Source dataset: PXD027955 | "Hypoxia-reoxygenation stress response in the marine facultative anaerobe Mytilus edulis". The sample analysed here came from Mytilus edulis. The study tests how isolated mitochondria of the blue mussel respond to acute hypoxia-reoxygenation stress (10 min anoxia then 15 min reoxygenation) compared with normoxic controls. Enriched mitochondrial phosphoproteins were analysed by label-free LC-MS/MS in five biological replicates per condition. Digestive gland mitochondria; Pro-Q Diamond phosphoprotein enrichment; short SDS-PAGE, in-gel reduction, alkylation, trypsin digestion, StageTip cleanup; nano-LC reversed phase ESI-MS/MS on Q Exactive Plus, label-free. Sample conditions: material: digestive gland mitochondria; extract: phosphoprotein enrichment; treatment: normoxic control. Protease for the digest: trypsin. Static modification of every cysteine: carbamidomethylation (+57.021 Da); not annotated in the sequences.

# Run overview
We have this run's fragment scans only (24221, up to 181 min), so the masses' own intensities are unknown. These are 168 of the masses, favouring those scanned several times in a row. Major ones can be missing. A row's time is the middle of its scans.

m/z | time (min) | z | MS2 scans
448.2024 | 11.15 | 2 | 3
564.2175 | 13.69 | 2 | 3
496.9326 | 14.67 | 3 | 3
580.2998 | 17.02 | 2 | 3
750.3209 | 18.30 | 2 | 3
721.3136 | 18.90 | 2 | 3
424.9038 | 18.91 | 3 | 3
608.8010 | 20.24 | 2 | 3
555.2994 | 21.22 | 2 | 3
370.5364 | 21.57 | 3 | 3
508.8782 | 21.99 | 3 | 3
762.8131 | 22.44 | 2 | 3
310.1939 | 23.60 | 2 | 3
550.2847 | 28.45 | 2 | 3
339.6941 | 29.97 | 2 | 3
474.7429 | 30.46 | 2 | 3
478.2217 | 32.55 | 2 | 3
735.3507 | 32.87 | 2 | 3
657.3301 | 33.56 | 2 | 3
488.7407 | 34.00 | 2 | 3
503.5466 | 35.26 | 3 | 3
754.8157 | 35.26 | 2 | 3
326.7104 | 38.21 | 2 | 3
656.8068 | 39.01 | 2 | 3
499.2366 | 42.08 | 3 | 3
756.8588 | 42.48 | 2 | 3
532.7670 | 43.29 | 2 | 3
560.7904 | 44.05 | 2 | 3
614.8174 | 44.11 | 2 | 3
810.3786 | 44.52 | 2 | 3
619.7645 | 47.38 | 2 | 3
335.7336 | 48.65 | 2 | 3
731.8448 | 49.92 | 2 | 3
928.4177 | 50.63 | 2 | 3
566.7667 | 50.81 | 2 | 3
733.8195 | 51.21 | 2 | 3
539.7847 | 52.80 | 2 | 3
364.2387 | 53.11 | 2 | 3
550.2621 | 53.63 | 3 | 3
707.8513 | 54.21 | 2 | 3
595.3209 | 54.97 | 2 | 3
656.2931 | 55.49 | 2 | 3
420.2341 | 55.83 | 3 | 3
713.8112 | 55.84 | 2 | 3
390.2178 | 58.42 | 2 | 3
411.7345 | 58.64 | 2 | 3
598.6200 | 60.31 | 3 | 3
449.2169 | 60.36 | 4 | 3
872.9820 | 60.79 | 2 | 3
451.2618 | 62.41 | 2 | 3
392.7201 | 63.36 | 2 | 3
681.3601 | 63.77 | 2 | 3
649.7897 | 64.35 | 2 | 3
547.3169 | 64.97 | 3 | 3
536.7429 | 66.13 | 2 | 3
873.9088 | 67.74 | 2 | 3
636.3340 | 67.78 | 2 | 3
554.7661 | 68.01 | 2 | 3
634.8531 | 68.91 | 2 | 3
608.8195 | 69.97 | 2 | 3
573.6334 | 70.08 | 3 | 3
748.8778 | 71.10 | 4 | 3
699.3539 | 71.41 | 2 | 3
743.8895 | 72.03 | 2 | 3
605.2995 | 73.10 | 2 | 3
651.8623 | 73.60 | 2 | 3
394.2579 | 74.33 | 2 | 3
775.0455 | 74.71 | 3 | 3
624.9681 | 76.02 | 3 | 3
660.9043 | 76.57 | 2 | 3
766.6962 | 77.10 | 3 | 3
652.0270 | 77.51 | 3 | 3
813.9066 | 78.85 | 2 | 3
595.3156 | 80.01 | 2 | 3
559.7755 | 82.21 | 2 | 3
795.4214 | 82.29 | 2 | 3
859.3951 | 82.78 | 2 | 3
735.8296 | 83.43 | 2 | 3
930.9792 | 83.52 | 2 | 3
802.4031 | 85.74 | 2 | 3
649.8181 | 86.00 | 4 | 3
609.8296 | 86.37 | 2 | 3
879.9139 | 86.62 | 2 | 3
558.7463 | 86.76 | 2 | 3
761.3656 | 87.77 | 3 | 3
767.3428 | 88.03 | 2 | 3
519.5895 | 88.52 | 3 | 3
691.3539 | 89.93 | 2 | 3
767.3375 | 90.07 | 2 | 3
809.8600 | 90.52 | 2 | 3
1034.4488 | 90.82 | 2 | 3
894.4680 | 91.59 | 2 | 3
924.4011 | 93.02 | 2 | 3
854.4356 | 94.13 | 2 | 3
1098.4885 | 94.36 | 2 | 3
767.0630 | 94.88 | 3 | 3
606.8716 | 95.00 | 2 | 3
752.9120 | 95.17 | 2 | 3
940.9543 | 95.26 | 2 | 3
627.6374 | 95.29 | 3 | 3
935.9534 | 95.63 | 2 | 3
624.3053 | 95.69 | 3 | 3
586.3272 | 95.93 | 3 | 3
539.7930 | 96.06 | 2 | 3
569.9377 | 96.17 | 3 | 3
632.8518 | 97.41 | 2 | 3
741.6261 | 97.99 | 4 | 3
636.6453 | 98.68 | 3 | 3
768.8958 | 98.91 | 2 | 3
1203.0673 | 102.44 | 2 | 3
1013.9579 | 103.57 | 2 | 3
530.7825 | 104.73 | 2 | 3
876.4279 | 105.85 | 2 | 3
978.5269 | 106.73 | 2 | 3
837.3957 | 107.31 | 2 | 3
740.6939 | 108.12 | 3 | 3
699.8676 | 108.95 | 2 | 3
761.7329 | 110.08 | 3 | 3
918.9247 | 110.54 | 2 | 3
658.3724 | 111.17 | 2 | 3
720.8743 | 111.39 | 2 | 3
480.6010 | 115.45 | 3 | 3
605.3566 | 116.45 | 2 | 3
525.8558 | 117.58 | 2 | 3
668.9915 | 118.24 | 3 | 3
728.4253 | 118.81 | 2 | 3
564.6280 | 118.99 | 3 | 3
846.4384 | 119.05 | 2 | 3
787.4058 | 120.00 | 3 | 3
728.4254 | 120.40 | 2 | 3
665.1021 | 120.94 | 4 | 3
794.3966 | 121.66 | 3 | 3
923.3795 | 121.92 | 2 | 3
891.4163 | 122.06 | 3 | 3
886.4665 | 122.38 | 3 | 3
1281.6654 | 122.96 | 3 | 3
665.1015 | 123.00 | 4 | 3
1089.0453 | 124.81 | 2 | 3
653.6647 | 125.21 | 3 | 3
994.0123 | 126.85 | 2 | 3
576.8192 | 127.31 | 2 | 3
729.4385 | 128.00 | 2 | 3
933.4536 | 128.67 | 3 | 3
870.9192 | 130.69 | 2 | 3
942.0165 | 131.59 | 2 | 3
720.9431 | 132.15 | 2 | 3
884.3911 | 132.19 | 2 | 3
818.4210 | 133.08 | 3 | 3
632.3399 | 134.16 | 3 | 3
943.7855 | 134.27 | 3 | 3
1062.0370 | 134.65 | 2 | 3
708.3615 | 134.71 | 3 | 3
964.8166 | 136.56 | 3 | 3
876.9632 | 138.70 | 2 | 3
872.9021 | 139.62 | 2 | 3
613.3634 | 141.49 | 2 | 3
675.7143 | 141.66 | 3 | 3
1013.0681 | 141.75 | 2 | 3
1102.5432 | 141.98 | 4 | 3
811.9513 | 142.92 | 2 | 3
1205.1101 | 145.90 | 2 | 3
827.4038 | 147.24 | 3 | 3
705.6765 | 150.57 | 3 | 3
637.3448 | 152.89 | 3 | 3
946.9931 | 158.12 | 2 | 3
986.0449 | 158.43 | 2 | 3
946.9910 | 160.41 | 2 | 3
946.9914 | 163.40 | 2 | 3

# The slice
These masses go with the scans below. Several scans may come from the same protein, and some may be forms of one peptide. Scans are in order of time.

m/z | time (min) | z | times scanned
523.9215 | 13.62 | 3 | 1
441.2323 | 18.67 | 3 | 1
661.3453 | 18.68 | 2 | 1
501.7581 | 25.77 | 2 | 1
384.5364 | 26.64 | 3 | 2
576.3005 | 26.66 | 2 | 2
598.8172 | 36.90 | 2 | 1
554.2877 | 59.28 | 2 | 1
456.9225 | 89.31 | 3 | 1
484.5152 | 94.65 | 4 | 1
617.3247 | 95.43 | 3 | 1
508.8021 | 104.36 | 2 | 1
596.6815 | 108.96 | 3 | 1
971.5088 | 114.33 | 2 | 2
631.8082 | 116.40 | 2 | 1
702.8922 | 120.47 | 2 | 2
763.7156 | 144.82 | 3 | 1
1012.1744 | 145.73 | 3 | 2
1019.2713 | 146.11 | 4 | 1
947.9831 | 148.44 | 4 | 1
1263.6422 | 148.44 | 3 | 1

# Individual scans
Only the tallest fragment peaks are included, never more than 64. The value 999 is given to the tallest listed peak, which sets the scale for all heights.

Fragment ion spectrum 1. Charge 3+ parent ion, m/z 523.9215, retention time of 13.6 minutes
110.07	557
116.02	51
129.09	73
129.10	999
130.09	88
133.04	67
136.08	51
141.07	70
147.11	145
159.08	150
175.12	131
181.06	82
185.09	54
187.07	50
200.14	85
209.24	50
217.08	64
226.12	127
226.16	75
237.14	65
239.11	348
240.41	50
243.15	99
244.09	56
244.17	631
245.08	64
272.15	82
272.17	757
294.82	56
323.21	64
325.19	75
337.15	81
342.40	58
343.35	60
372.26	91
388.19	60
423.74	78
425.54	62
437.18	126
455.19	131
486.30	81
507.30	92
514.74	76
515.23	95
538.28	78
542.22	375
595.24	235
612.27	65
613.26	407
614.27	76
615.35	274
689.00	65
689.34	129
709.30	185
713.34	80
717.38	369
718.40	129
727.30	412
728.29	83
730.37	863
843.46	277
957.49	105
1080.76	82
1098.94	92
Potential peptides:
  HTTN[Deamidated]SANLDENKPK (very high, 98%)
Matched peaks:
129.10: y1-H2O
730.37: y6
244.17: y2
110.07: Imm-H
727.30: b7
613.26: b6
542.22: b5
239.11: b2
843.46: y7
615.35: y5
595.24: b6-H2O
709.30: b7-H2O
159.08: int SA
147.11: y1
455.19: b4
437.18: b4-H2O
957.49: y8
243.15: int NK
372.26: y3
130.09: y1-NH3
486.30: y4
713.34: y6-NH3
226.16: y2-H2O
141.07: int SA-H2O
217.08: int TN[Deamidated]
245.08: int DE
244.09: int EN

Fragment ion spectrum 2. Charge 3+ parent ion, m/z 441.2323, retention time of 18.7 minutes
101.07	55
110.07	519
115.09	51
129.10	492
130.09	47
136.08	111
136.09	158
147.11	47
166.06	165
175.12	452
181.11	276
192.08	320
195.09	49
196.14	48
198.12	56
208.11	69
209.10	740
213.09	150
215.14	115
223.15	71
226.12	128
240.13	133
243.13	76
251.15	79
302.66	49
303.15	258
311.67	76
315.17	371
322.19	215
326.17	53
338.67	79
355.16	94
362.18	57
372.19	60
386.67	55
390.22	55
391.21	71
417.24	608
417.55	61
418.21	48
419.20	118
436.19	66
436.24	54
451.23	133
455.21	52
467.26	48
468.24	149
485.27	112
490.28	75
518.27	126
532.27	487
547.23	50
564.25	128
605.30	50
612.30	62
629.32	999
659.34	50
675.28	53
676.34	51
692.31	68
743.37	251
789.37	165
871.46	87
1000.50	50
Potential peptides:
  AHLEKNPDLER (very high, 99%)
Matched peaks:
629.32: y5
209.10: b2
417.24: y3
110.07: Imm-H
532.27: y4
175.12: y1
315.17: y5²⁺
181.11: a2
743.37: y6
322.19: b3
213.09: int PD
451.23: b4
226.12: b4²⁺
215.14: int LE-CO
485.27: int LEKN
871.46: y7
338.67: b6-NH3²⁺
251.15: int HL
243.13: int LE
223.15: int HL-CO
612.30: y5-NH3
417.55: y10³⁺
372.19: y6²⁺
436.24: y7²⁺
326.17: int PDL
455.21: int PDLE
676.34: b6-NH3
1000.50: y8

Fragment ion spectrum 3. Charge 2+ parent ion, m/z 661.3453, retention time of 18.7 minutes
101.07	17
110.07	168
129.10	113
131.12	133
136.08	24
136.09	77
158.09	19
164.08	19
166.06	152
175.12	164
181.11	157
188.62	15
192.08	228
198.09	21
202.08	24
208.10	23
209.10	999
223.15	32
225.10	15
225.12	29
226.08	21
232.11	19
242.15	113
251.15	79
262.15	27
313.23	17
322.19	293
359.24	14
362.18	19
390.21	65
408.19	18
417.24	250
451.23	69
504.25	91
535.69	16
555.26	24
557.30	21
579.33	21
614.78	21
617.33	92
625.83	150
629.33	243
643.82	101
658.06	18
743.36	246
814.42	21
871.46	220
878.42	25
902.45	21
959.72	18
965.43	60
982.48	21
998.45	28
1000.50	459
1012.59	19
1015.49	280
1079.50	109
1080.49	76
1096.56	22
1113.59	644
Same neutral mass as scan 2, at another charge and at about the same time. Recurring here: scan 2's b3, b4, y1, y3, y5, y6, y7 and y8.
Potential peptides:
  AHLEKNPDLER (very high, 99%)
Matched peaks:
209.10: b2
1113.59: y9
1000.50: y8
322.19: b3
417.24: y3
743.36: y6
629.33: y5
871.46: y7
110.07: Imm-H
175.12: y1
181.11: a2
625.83: y10²⁺
251.15: int HL
451.23: b4
223.15: int HL-CO
1096.56: y9-NH3
579.33: b5
557.30: y9²⁺
158.09: y1-NH3

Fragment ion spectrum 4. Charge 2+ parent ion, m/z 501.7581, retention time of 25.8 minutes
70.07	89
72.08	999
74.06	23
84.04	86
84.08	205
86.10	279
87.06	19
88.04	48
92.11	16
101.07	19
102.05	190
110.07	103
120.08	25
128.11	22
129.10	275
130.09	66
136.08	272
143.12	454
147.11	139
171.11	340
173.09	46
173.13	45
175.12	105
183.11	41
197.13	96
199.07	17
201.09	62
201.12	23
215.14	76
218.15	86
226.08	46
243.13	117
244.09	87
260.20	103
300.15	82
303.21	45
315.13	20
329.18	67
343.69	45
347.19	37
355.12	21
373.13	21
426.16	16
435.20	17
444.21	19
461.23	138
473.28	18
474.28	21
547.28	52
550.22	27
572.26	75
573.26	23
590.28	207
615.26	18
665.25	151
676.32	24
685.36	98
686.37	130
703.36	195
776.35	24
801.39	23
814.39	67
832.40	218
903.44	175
Potential peptides:
  VAEIENEAK (very high, 99%)
Matched peaks:
72.08: Imm-V
143.12: a2
171.11: b2
86.10: Imm-L/I
129.10: y1-H2O
832.40: y7
590.28: y5
84.08: Imm-K-NH3
703.36: y6
102.05: Imm-E
903.44: y8
147.11: y1
461.23: y4
243.13: int EI
244.09: int EN
84.04: Imm-E-H2O
218.15: y2
300.15: b3
215.14: int EI-CO
572.26: y5-H2O
329.18: y3-H2O
814.39: y7-H2O
130.09: y1-NH3
201.09: int AE
226.08: int EN-H2O
173.09: int AE-CO
347.19: y3
201.12: y2-NH3
355.12: int ENE-H2O
373.13: int ENE
315.13: int NEA
444.21: y4-NH3
87.06: Imm-N

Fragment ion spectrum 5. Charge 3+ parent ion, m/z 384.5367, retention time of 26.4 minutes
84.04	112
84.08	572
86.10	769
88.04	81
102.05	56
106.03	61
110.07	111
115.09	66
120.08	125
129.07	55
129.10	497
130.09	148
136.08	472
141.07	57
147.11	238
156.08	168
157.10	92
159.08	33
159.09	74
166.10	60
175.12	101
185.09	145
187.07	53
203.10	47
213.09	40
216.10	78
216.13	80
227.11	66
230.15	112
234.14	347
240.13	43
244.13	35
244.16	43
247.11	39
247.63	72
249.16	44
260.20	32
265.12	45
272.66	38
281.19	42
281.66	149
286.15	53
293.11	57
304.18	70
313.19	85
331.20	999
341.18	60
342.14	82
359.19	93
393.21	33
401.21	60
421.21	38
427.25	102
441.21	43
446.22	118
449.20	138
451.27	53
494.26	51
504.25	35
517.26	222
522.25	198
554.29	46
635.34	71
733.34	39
Potential peptides:
  TKEYLADPSK (very high, 99%)
Matched peaks:
331.20: y3
86.10: Imm-L/I
84.08: Imm-K-NH3
129.10: y1-H2O
136.08: Imm-Y
234.14: y2
147.11: y1
517.26: y5
522.25: b4
130.09: y1-NH3
185.09: int PS
446.22: y4
230.15: b2
84.04: Imm-E-H2O
359.19: b3
157.10: y3-H2O²⁺
313.19: y3-H2O
88.04: Imm-D
216.13: y2-H2O
635.34: b5
166.10: y3²⁺
341.18: b3-H2O
293.11: int EY
102.05: Imm-E
187.07: int AD
494.26: a4
265.12: int EY-CO
213.09: int DP
421.21: int KEY
504.25: b4-H2O
159.08: int AD-CO

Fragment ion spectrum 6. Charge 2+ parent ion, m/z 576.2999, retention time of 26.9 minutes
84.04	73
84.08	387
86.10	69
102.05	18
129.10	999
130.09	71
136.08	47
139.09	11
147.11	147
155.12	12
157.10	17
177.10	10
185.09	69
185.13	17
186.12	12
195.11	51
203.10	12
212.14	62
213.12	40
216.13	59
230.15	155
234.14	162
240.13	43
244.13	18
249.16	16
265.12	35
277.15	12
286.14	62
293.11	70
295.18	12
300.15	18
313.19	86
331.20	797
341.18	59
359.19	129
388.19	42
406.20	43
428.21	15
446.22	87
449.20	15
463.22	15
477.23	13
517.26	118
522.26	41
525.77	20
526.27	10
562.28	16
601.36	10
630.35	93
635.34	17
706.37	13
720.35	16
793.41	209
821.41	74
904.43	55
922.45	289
Same neutral mass as scan 5, in a different charge state. Recurring here: scan 5's b3, b4, b5, y1, y2, y3, y4 and y5.
Potential peptides:
  TKEYLADPSK (very high, 99%)
Matched peaks:
129.10: y1-H2O
331.20: y3
84.08: Imm-K-NH3
922.45: y8
793.41: y7
234.14: y2
230.15: b2
147.11: y1
359.19: b3
517.26: y5
630.35: y6
446.22: y4
313.19: y3-H2O
821.41: b7
84.04: Imm-E-H2O
130.09: y1-NH3
293.11: int EY
86.10: Imm-L/I
185.09: int PS
212.14: b2-H2O
341.18: b3-H2O
216.13: y2-H2O
904.43: y8-H2O
136.08: Imm-Y
406.20: int EYL
388.19: int EYL-H2O
522.26: b4
213.12: b2-NH3
265.12: int EY-CO
525.77: y9²⁺
102.05: Imm-E
300.15: int LAD
185.13: int LA
635.34: b5
157.10: int PS-CO
249.16: int YL-CO
463.22: int YLAD
428.21: y4-H2O
706.37: b6
477.23: int EYLA
277.15: int YL

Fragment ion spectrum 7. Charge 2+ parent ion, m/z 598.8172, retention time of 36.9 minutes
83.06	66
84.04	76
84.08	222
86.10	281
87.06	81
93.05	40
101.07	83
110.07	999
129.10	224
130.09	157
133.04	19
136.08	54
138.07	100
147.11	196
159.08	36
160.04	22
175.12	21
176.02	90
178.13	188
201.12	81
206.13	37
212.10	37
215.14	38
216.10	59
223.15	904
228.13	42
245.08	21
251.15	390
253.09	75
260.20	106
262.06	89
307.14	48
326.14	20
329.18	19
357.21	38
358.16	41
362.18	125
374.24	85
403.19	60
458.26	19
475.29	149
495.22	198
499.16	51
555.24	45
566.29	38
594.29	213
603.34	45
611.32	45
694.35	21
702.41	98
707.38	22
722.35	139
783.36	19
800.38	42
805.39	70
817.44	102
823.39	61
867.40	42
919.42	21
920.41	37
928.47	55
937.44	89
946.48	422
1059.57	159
Potential peptides:
  HIEDVQTNLK (very high, 99%)
Matched peaks:
110.07: Imm-H
223.15: a2
946.48: y8
251.15: b2
86.10: Imm-L/I
129.10: y1-H2O
84.08: Imm-K-NH3
594.29: b5
495.22: b4
147.11: y1
1059.57: y9
130.09: y1-NH3
475.29: y4
722.35: b6
362.18: b3-H2O
260.20: y2
817.44: y7
702.41: y6
937.44: b8
374.24: y3
101.07: Imm-Q
87.06: Imm-N
84.04: Imm-E-H2O
805.39: b7-H2O
823.39: b7
403.19: b7-H2O²⁺
216.10: int TN
928.47: y8-H2O
603.34: y5
228.13: int VQ
358.16: int IED
357.21: y3-NH3
566.29: a5
920.41: b8-NH3
245.08: int ED
694.35: a6
919.42: b8-H2O
329.18: int VQT
458.26: y4-NH3

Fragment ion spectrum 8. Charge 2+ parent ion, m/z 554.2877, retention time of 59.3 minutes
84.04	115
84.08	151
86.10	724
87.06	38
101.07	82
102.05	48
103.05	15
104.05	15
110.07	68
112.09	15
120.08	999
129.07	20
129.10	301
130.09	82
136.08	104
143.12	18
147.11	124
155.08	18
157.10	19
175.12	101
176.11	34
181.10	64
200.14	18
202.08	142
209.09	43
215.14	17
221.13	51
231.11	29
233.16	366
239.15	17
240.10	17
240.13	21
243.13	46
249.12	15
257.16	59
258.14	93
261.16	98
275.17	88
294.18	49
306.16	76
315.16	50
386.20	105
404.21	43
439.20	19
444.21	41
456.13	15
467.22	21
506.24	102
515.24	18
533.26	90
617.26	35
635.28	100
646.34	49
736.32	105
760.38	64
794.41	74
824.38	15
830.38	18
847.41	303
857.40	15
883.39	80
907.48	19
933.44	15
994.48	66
Potential peptides:
  LFSNLEEQK (very high, 99%)
Matched peaks:
120.08: Imm-F
86.10: Imm-L/I
233.16: a2
847.41: y7
129.10: y1-H2O
84.08: Imm-K-NH3
202.08: int SN
147.11: y1
84.04: Imm-E-H2O
386.20: y3-H2O
261.16: b2
258.14: y2-NH3
533.26: y4
275.17: y2
130.09: y1-NH3
101.07: Imm-Q
994.48: y8
760.38: y6
257.16: y2-H2O
315.16: int SNL
646.34: y5
102.05: Imm-E
243.13: int LE
404.21: y3
444.21: int SNLE
87.06: Imm-N
515.24: y4-H2O
830.38: y7-NH3
215.14: int LE-CO

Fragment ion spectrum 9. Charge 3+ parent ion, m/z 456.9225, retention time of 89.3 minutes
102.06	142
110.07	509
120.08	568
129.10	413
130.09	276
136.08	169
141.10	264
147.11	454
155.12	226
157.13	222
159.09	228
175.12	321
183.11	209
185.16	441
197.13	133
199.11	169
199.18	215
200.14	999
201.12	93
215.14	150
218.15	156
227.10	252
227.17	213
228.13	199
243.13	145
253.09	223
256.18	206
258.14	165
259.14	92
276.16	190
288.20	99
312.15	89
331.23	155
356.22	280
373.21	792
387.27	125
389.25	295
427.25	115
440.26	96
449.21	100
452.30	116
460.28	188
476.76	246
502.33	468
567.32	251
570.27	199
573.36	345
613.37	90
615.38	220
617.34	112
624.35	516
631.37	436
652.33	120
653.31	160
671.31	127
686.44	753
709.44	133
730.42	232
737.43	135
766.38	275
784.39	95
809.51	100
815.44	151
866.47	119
Potential peptides:
  VLGFHDLTIPEK (high, 90%)
Matched peaks:
373.21: y3
120.08: Imm-F
110.07: Imm-H
147.11: y1
185.16: a2
129.10: y1-H2O
130.09: y1-NH3
476.76: y8²⁺
258.14: y2-H2O
815.44: y7
102.06: Imm-E

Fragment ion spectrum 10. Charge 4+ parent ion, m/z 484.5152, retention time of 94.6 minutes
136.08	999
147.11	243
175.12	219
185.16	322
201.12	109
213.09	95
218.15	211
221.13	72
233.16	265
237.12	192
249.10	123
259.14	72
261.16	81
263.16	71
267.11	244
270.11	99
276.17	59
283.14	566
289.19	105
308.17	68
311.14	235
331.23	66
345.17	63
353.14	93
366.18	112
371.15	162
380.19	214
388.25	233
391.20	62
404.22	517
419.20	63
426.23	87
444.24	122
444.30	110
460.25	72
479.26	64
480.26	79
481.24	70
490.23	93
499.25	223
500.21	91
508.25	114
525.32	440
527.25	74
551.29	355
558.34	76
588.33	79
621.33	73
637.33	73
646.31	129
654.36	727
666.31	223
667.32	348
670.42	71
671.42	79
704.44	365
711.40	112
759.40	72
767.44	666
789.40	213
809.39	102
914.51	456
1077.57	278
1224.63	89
Potential peptides:
  VLKPDGTFYFIEHVAAK (very high, 99%)
Matched peaks:
136.08: Imm-Y
654.36: y6
767.44: y7
283.14: int FY-CO
914.51: y8
525.32: y5
185.16: a2
1077.57: y9
233.16: int FI-CO
267.11: int EH
147.11: y1
311.14: int FY
388.25: y4
380.19: int IEH
789.40: y14-NH3²⁺
218.15: y2
249.10: int EH-H2O
366.18: int EHV
711.40: b7
201.12: y2-NH3
289.19: y3
270.11: int PDG
213.09: int PD
1224.63: y10
261.16: int FI
480.26: parent-NH3⁴⁺
637.33: y6-NH3
263.16: y5²⁺
479.26: int IEHV

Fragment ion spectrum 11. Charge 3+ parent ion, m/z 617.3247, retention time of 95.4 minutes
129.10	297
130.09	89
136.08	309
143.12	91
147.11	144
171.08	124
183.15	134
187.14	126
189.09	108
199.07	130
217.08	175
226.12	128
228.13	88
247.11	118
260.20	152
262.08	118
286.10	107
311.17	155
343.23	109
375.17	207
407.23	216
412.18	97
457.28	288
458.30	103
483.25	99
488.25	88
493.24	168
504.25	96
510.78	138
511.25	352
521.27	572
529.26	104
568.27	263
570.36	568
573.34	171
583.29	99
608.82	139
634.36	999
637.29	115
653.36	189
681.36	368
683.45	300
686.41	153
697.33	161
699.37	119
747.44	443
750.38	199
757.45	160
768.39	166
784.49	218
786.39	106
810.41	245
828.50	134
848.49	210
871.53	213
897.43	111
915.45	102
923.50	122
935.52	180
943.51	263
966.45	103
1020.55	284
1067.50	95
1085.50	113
Potential peptides:
  EGDKVGLSESTLLNM[Oxidation]LK (very high, 99%)
Matched peaks:
634.36: y5
521.27: y4
570.36: y5-CH4SO
747.44: y6
681.36: b7-H2O
511.25: b5-H2O
683.45: y6-CH4SO
129.10: y1-H2O
457.28: y4-CH4SO
568.27: b6-H2O
784.49: y7-CH4SO
407.23: y3
871.53: y8-CH4SO
848.49: y7
375.17: int LNM[Oxidation]
935.52: y8
217.08: int SE
768.39: b8-H2O
260.20: y2
147.11: y1
199.07: int SE-H2O
171.08: int ST-H2O
699.37: b7
262.08: int NM[Oxidation]
1085.50: b11-H2O
897.43: b9-H2O
343.23: y3-CH4SO
189.09: int ST
786.39: b8
529.26: b5
915.45: b9
412.18: b4-H2O
504.25: y4-NH3
130.09: y1-NH3
488.25: int LLNM[Oxidation]
228.13: int LN

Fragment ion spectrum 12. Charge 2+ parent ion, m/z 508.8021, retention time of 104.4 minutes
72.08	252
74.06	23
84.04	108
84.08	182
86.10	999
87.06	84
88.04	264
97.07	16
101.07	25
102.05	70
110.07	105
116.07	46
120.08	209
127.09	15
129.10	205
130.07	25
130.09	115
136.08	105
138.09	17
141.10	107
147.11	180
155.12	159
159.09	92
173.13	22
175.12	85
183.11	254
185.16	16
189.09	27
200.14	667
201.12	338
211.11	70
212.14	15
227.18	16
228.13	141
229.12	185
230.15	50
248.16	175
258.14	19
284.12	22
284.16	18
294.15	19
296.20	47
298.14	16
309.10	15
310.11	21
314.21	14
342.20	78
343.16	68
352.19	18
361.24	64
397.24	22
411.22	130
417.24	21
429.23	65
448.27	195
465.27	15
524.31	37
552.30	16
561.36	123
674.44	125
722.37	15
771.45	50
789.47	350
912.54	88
Potential peptides:
  NLDLLSLTK (very high, 99%)
Matched peaks:
86.10: Imm-L/I
200.14: a2
789.47: y7
201.12: int LS
88.04: Imm-D
183.11: int LS-H2O
129.10: y1-H2O
448.27: y4
229.12: int LD
84.08: Imm-K-NH3
147.11: y1
248.16: y2
228.13: b2
674.44: y6
561.36: y5
130.09: y1-NH3
87.06: a1
342.20: int LDL
211.11: b2-NH3
343.16: b3
429.23: int DLLS
361.24: y3
771.45: y7-H2O
230.15: y2-H2O
296.20: int LLS-H2O
74.06: Imm-T
173.13: int LS-CO
227.18: int LL
552.30: b5-NH3
314.21: int LLS

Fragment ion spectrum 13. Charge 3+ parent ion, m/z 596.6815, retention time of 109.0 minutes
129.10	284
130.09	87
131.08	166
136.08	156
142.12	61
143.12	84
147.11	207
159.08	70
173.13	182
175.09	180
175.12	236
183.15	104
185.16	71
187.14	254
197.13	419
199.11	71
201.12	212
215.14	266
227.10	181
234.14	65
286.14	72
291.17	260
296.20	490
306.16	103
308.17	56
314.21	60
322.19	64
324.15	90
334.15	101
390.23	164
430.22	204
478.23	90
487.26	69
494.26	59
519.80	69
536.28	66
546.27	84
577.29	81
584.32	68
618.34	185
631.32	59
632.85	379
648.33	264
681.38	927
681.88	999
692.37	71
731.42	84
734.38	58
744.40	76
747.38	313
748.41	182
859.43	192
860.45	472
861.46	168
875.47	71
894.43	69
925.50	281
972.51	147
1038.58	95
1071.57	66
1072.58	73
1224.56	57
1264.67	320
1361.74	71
Potential peptides:
  LTVLPPEIGHLDLVGSK (very high, 99%)
Matched peaks:
681.88: y13²⁺ 13C
681.38: y13²⁺
296.20: b3-H2O
197.13: b2-H2O
632.85: y12²⁺
1264.67: y12
129.10: y1-H2O
925.50: y9
215.14: b2
291.17: y3
187.14: a2
201.12: int TV
147.11: y1
618.34: y6
173.13: int TV-CO
227.10: int PE
390.23: y4
1038.58: y10
324.15: int PPE
130.09: y1-NH3
731.42: y7
199.11: int PE-CO
1361.74: y13
519.80: y10²⁺
584.32: y11²⁺
234.14: y2
314.21: b3
494.26: int PPEIG
631.32: int PPEIGH
308.17: int IGH

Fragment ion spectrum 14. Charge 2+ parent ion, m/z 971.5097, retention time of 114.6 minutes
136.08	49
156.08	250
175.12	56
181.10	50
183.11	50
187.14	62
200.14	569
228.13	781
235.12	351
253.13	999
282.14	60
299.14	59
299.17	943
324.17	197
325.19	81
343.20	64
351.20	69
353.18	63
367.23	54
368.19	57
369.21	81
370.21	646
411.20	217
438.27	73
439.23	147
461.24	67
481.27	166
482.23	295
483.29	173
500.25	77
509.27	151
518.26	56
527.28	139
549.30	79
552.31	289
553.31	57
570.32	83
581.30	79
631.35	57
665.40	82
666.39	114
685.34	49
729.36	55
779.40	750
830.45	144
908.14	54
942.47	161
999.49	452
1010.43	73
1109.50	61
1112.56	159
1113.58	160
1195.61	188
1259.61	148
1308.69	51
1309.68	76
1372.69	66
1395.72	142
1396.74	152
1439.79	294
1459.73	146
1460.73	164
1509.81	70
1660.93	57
Potential peptides:
  NIAALSLM[Oxidation]IGYPTVASAPH (very high, 99%)
Matched peaks:
253.13: y2
299.17: b3
228.13: b2
779.40: y8
370.21: b4
200.14: a2
999.49: y10
235.12: y2-H2O
482.23: y5
552.31: b6-H2O
156.08: y1
411.20: y4
324.17: y3
1195.61: y12-CH4SO
483.29: b5
1460.73: y14 13C
942.47: y9
1259.61: y12
1459.73: y14
830.45: b8
1395.72: y14-CH4SO
527.28: int PTVASA
666.39: b7-NH3
570.32: b6
665.40: b7-H2O
369.21: int PTVA
581.30: y6
500.25: y10²⁺
461.24: int LSLM[Oxidation]
1372.69: y13
343.20: int AALS
353.18: b4-NH3
282.14: b3-NH3
1308.69: y13-CH4SO
136.08: Imm-Y

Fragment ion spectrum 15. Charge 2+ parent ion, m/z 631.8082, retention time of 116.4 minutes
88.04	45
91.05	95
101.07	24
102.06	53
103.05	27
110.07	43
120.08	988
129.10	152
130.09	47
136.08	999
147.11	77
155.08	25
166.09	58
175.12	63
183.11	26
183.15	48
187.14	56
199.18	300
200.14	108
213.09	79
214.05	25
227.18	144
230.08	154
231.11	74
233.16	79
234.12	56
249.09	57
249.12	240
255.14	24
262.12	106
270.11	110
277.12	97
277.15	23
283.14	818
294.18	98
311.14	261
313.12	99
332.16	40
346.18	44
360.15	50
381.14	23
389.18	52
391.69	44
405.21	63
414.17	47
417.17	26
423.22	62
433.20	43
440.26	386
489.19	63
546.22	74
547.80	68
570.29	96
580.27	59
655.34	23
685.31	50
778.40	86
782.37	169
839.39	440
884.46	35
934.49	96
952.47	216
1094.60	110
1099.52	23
Potential peptides:
  YFIGPDFEFK (very high, 99%)
Matched peaks:
136.08: Imm-Y
120.08: Imm-F
283.14: a2
839.39: y7
311.14: b2
249.12: int FE-CO
952.47: y8
782.37: y6
129.10: y1-H2O
270.11: int GPD
294.18: y2
277.12: int FE
570.29: y4
213.09: int PD
147.11: y1
489.19: int PDFE
405.21: y3-H2O
423.22: y3
102.06: Imm-E
685.31: y5
360.15: int PDF
130.09: y1-NH3
88.04: Imm-D
391.69: y6²⁺
417.17: int GPDF
155.08: int GP
277.15: y2-NH3

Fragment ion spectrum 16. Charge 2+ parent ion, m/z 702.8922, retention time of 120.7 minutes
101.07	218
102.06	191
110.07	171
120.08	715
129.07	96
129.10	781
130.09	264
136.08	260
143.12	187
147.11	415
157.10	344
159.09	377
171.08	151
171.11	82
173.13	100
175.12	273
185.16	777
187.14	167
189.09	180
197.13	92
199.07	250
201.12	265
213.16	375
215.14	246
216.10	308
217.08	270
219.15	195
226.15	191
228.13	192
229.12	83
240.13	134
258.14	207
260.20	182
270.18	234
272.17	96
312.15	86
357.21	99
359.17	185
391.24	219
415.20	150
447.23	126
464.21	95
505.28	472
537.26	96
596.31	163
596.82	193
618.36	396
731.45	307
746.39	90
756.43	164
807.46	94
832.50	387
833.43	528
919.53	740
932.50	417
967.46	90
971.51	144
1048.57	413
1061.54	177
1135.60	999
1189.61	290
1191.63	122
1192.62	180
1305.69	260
Potential peptides:
  VGLSESTLLNMLK (very high, 99%)
Matched peaks:
1135.60: y10
129.10: a2
919.53: y8
505.28: y4
147.11: y1
1048.57: y9
618.36: y5
832.50: y7
157.10: b2
731.45: y6
130.09: y1-NH3
1305.69: y12
270.18: b3
391.24: y3
258.14: int GLS
102.06: Imm-E
359.17: int LNM
260.20: y2
240.13: int GLS-H2O
357.21: b4

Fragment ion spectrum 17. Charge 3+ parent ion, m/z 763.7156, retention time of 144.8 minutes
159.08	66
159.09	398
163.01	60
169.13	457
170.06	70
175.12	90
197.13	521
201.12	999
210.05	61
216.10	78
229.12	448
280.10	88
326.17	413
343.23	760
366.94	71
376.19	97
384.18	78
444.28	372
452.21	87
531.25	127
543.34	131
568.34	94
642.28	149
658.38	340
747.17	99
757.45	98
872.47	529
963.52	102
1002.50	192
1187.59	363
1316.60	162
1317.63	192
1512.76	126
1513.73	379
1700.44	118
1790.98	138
Potential peptides:
  DIFSASGVPVEWEDVDVTPVK (very high, 99%)
Matched peaks:
201.12: a2
343.23: y3
872.47: y8
197.13: int VP
169.13: int VP-CO
229.12: b2
326.17: int PVE
159.09: Imm-W
444.28: y4
1187.59: y10
658.38: y6
543.34: y5
1512.76: y13
757.45: y7
376.19: b3
216.10: int ASG

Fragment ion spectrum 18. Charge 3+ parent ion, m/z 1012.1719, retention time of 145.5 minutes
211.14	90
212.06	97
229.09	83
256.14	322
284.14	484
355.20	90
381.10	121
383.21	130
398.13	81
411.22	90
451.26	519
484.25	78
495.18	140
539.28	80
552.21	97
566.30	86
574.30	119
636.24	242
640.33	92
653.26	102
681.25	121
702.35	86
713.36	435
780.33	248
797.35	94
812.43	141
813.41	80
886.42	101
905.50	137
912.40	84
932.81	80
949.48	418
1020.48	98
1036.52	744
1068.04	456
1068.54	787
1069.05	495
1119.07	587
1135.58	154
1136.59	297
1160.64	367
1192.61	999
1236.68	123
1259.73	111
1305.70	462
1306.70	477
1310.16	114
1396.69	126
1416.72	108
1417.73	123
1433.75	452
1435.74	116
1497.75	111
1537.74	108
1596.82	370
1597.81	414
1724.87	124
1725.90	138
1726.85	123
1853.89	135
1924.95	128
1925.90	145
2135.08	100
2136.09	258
Potential peptides:
  GENNPWVTPIAEQYQLGVSHVFDYIR picked at isotope +2 (very high, 98%)
Matched peaks:
1192.61: y10
1068.54: y18²⁺ 13C
1036.52: y8
451.26: y3
284.14: int PW
1306.70: y11 13C
1305.70: y11
1068.04: y18²⁺
1433.75: y12
713.36: y5
949.48: y7
1597.81: y13 13C
1596.82: y13
256.14: int PW-CO
1136.59: y9 13C
2136.09: y18 13C
780.33: b7-NH3
1135.58: y9
812.43: y6
495.18: b5-NH3
1853.89: y15
1924.95: y16
1724.87: y14
1417.73: y12-NH3 13C
681.25: b6-NH3
1416.72: y12-NH3
2135.08: y18
797.35: b7
411.22: int PIAE
211.14: int PI
702.35: int PIAEQY
566.30: y4
229.09: int NN
398.13: b4-NH3
539.28: int PIAEQ
484.25: int PWVT

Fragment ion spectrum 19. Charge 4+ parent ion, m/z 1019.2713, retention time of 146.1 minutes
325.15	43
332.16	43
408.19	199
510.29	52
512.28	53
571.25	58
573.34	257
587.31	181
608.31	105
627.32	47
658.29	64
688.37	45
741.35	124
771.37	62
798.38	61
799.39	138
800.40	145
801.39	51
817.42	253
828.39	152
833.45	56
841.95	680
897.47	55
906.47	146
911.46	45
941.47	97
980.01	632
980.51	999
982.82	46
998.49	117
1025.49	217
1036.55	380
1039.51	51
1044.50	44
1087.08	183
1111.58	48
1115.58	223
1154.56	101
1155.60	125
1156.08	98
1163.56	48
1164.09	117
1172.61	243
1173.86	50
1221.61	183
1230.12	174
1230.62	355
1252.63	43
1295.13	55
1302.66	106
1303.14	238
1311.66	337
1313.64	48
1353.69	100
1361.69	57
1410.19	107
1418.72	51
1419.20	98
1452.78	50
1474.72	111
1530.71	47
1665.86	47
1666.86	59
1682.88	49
Potential peptides:
  ISPFYYGLGIQNVYDNGTIFEPAILDIKDEDLRER (very high, 99%)
Matched peaks:
980.51: y16²⁺ 13C
841.95: y14²⁺
980.01: y16²⁺
1036.55: y17²⁺
1230.62: y21²⁺ 13C
1311.66: y22²⁺
573.34: y4
817.42: y6
1172.61: y20²⁺
1303.14: y22-NH3²⁺
1115.58: y19²⁺
408.19: int PFY
1087.08: y18²⁺
1221.61: b11-H2O
587.31: y9²⁺
1230.12: y21²⁺
828.39: b7
906.47: y15²⁺
800.40: y6-NH3
1155.60: y9-H2O
741.35: int PFYYGL
1164.09: y20-NH3²⁺
998.49: b9
1302.66: y22-H2O²⁺
608.31: b5
1353.69: b12
941.47: b8
771.37: b6
1666.86: y14-NH3 13C
571.25: int PFYY
833.45: y14-NH3²⁺
897.47: y15-H2O²⁺
510.29: int PAILD
1682.88: y14
1111.58: b10
1665.86: y14-NH3
688.37: y5
332.16: int SPF

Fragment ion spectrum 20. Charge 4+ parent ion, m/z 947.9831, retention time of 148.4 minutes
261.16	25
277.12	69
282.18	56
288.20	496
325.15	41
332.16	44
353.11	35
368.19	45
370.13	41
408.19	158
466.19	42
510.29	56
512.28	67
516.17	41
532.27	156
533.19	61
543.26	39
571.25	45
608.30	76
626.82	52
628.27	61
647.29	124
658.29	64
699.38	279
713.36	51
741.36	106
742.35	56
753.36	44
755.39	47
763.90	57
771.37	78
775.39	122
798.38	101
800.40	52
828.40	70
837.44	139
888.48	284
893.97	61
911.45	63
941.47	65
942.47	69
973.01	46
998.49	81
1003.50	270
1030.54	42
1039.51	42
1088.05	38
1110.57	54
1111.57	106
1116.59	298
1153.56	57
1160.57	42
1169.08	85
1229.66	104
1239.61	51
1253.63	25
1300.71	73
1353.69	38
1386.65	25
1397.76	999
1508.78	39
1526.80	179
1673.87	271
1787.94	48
Compared with scan 19, this peptide measures about 285.15 Da lighter. The peaks in common include scan 19's b5, b6, b7, b8, b9, b10 and b12. Moved by the same mass, divided by the ion's charge: that scan's y6 to 532.27 (y4 here), y14²⁺ to 699.38 (y12²⁺ here), y15²⁺ to 763.90 (y13²⁺ here), y16²⁺ to 837.44 (y14²⁺ here), y17²⁺ to 893.97 (y15²⁺ here).
Potential peptides:
  ISPFYYGLGIQNVYDNGTIFEPAILDIKDEDLR (very high, 99%)
Matched peaks:
1397.76: y12
288.20: y2
1116.59: y9
888.48: y7
699.38: y12²⁺
1673.87: y14
1003.50: y8
1526.80: y13
408.19: int PFY
532.27: y4
837.44: y14²⁺
647.29: y5
775.39: y6
1111.57: b10
741.36: int PFYYGL
1229.66: y10
1169.08: y20²⁺
998.49: b9
771.37: b6
608.30: b5
1300.71: y11
828.40: b7
942.47: b8 13C
277.12: int FE
941.47: b8
628.27: int PFYYG
893.97: y15²⁺
763.90: y13²⁺
282.18: int PAI
510.29: int PAILD
800.40: a7
755.39: y13-NH3²⁺
973.01: y17²⁺
571.25: int PFYY
753.36: b6-H2O
332.16: int SPF
1160.57: y20-NH3²⁺
1508.78: y13-H2O
1353.69: b12
261.16: int IF

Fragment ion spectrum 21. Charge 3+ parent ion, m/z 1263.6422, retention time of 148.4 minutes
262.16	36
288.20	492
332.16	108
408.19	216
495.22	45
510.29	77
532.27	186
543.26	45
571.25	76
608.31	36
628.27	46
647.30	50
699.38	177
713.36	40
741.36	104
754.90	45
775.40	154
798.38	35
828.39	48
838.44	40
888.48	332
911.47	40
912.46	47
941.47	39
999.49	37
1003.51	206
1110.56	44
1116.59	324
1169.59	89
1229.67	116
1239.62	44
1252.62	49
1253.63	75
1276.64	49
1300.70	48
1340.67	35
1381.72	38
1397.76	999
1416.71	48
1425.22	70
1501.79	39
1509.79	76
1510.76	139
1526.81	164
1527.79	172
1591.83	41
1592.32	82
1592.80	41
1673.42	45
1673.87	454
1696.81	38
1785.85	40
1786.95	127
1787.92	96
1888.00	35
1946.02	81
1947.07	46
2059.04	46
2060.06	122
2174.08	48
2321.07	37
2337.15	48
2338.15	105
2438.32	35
Same neutral mass as scan 20, in a different charge state and at about the same time. Recurring here: scan 20's y8, y9, y10, y11, y12, y12²⁺, y13 and y14.
Potential peptides:
  ISPFYYGLGIQNVYDNGTIFEPAILDIKDEDLR (very high, 99%)
Matched peaks:
1397.76: y12
288.20: y2
1673.87: y14
888.48: y7
1116.59: y9
408.19: int PFY
1003.51: y8
532.27: y4
699.38: y12²⁺
1526.81: y13
775.40: y6
1786.95: y15
1229.67: y10
332.16: int SPF
2338.15: y20 13C
741.36: int PFYYGL
510.29: int PAILD
571.25: int PFYY
647.30: y5
828.39: b7
1300.70: y11
2337.15: y20
2174.08: y19
628.27: int PFYYG
2059.04: y18
495.22: int SPFY
754.90: y13-H2O²⁺
1239.62: b11
941.47: b8
608.31: b5
1888.00: y16

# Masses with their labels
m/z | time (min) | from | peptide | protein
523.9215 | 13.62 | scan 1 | HTTN[Deamidated]SANLDENKPK | protein-tyrosine-phosphatase (A0A8S3QEE9)
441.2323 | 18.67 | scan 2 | AHLEKNPDLER | 60S acidic ribosomal protein P0 (A0A8S3RZZ6)
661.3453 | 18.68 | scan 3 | AHLEKNPDLER | 60S acidic ribosomal protein P0 (A0A8S3RZZ6)
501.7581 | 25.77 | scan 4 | VAEIENEAK | Band 7 domain-containing protein (A0A8S3VLI8)
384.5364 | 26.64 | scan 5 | TKEYLADPSK | 60S acidic ribosomal protein P0 (A0A8S3RZZ6)
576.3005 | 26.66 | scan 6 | TKEYLADPSK | 60S acidic ribosomal protein P0 (A0A8S3RZZ6)
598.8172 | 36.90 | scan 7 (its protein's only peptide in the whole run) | HIEDVQTNLK | 3-oxoacyl-[acyl-carrier-protein] reductase (A0A8S3R377) (rests on one peptide)
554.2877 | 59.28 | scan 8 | LFSNLEEQK | Methyltransferase-like protein 7A (A0A8S3V5G0)
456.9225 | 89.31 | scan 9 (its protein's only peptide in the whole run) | VLGFHDLTIPEK | RAP domain-containing protein (A0A8S3U0R6) (rests on one peptide)
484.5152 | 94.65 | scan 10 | VLKPDGTFYFIEHVAAK | Methyltransferase-like protein 7A (A0A8S3V5G0)
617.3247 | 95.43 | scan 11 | EGDKVGLSESTLLNM[Oxidation]LK | 60S acidic ribosomal protein P0 (A0A8S3RZZ6)
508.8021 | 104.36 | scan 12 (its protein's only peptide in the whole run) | NLDLLSLTK | Very long-chain fatty acid transport protein (A0A8S3U0H8) (rests on one peptide)
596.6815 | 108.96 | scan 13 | LTVLPPEIGHLDLVGSK | Ras suppressor protein 1 (A0A8S3TLR4)
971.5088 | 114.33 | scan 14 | NIAALSLM[Oxidation]IGYPTVASAPH | 60S acidic ribosomal protein P0 (A0A8S3RZZ6)
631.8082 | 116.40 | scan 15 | YFIGPDFEFK | Band 7 domain-containing protein (A0A8S3VLI8)
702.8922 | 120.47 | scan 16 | VGLSESTLLNMLK | 60S acidic ribosomal protein P0 (A0A8S3RZZ6)
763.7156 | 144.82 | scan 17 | DIFSASGVPVEWEDVDVTPVK | isocitrate dehydrogenase (NAD(+)) (A0A8S3TZL8)
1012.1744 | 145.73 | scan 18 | GENNPWVTPIAEQYQLGVSHVFDYIR picked at isotope +2 | Ras suppressor protein 1 (A0A8S3TLR4)
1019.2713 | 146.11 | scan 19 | ISPFYYGLGIQNVYDNGTIFEPAILDIKDEDLRER | 60S acidic ribosomal protein P0 (A0A8S3RZZ6)
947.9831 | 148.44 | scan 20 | ISPFYYGLGIQNVYDNGTIFEPAILDIKDEDLR | 60S acidic ribosomal protein P0 (A0A8S3RZZ6)
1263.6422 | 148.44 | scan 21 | ISPFYYGLGIQNVYDNGTIFEPAILDIKDEDLR | 60S acidic ribosomal protein P0 (A0A8S3RZZ6)

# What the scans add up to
- Scans 2, 3, 5, 6, 11, 14, 16, 19, 20 and 21: 7 peptides of 60S acidic ribosomal protein P0 (MEDL_26391, A0A8S3RZZ6). These scans cover residues 67-77, 163-214, 221-239 and 265-274 of its 315 residues.
- Scans 4 and 15: 2 peptides of Band 7 domain-containing protein (MEDL_66011, A0A8S3VLI8). These scans cover residues 58-67 and 261-269 of its 347 residues.
- Scans 8 and 10: 2 peptides of Methyltransferase-like protein 7A (MEDL_64944, A0A8S3V5G0). These scans cover residues 68-76 and 173-189 of its 254 residues.
- Scans 13 and 18: 2 peptides of Ras suppressor protein 1 (MEDL_47240, A0A8S3TLR4). These scans cover residues 191-207 and 212-237 of its 270 residues.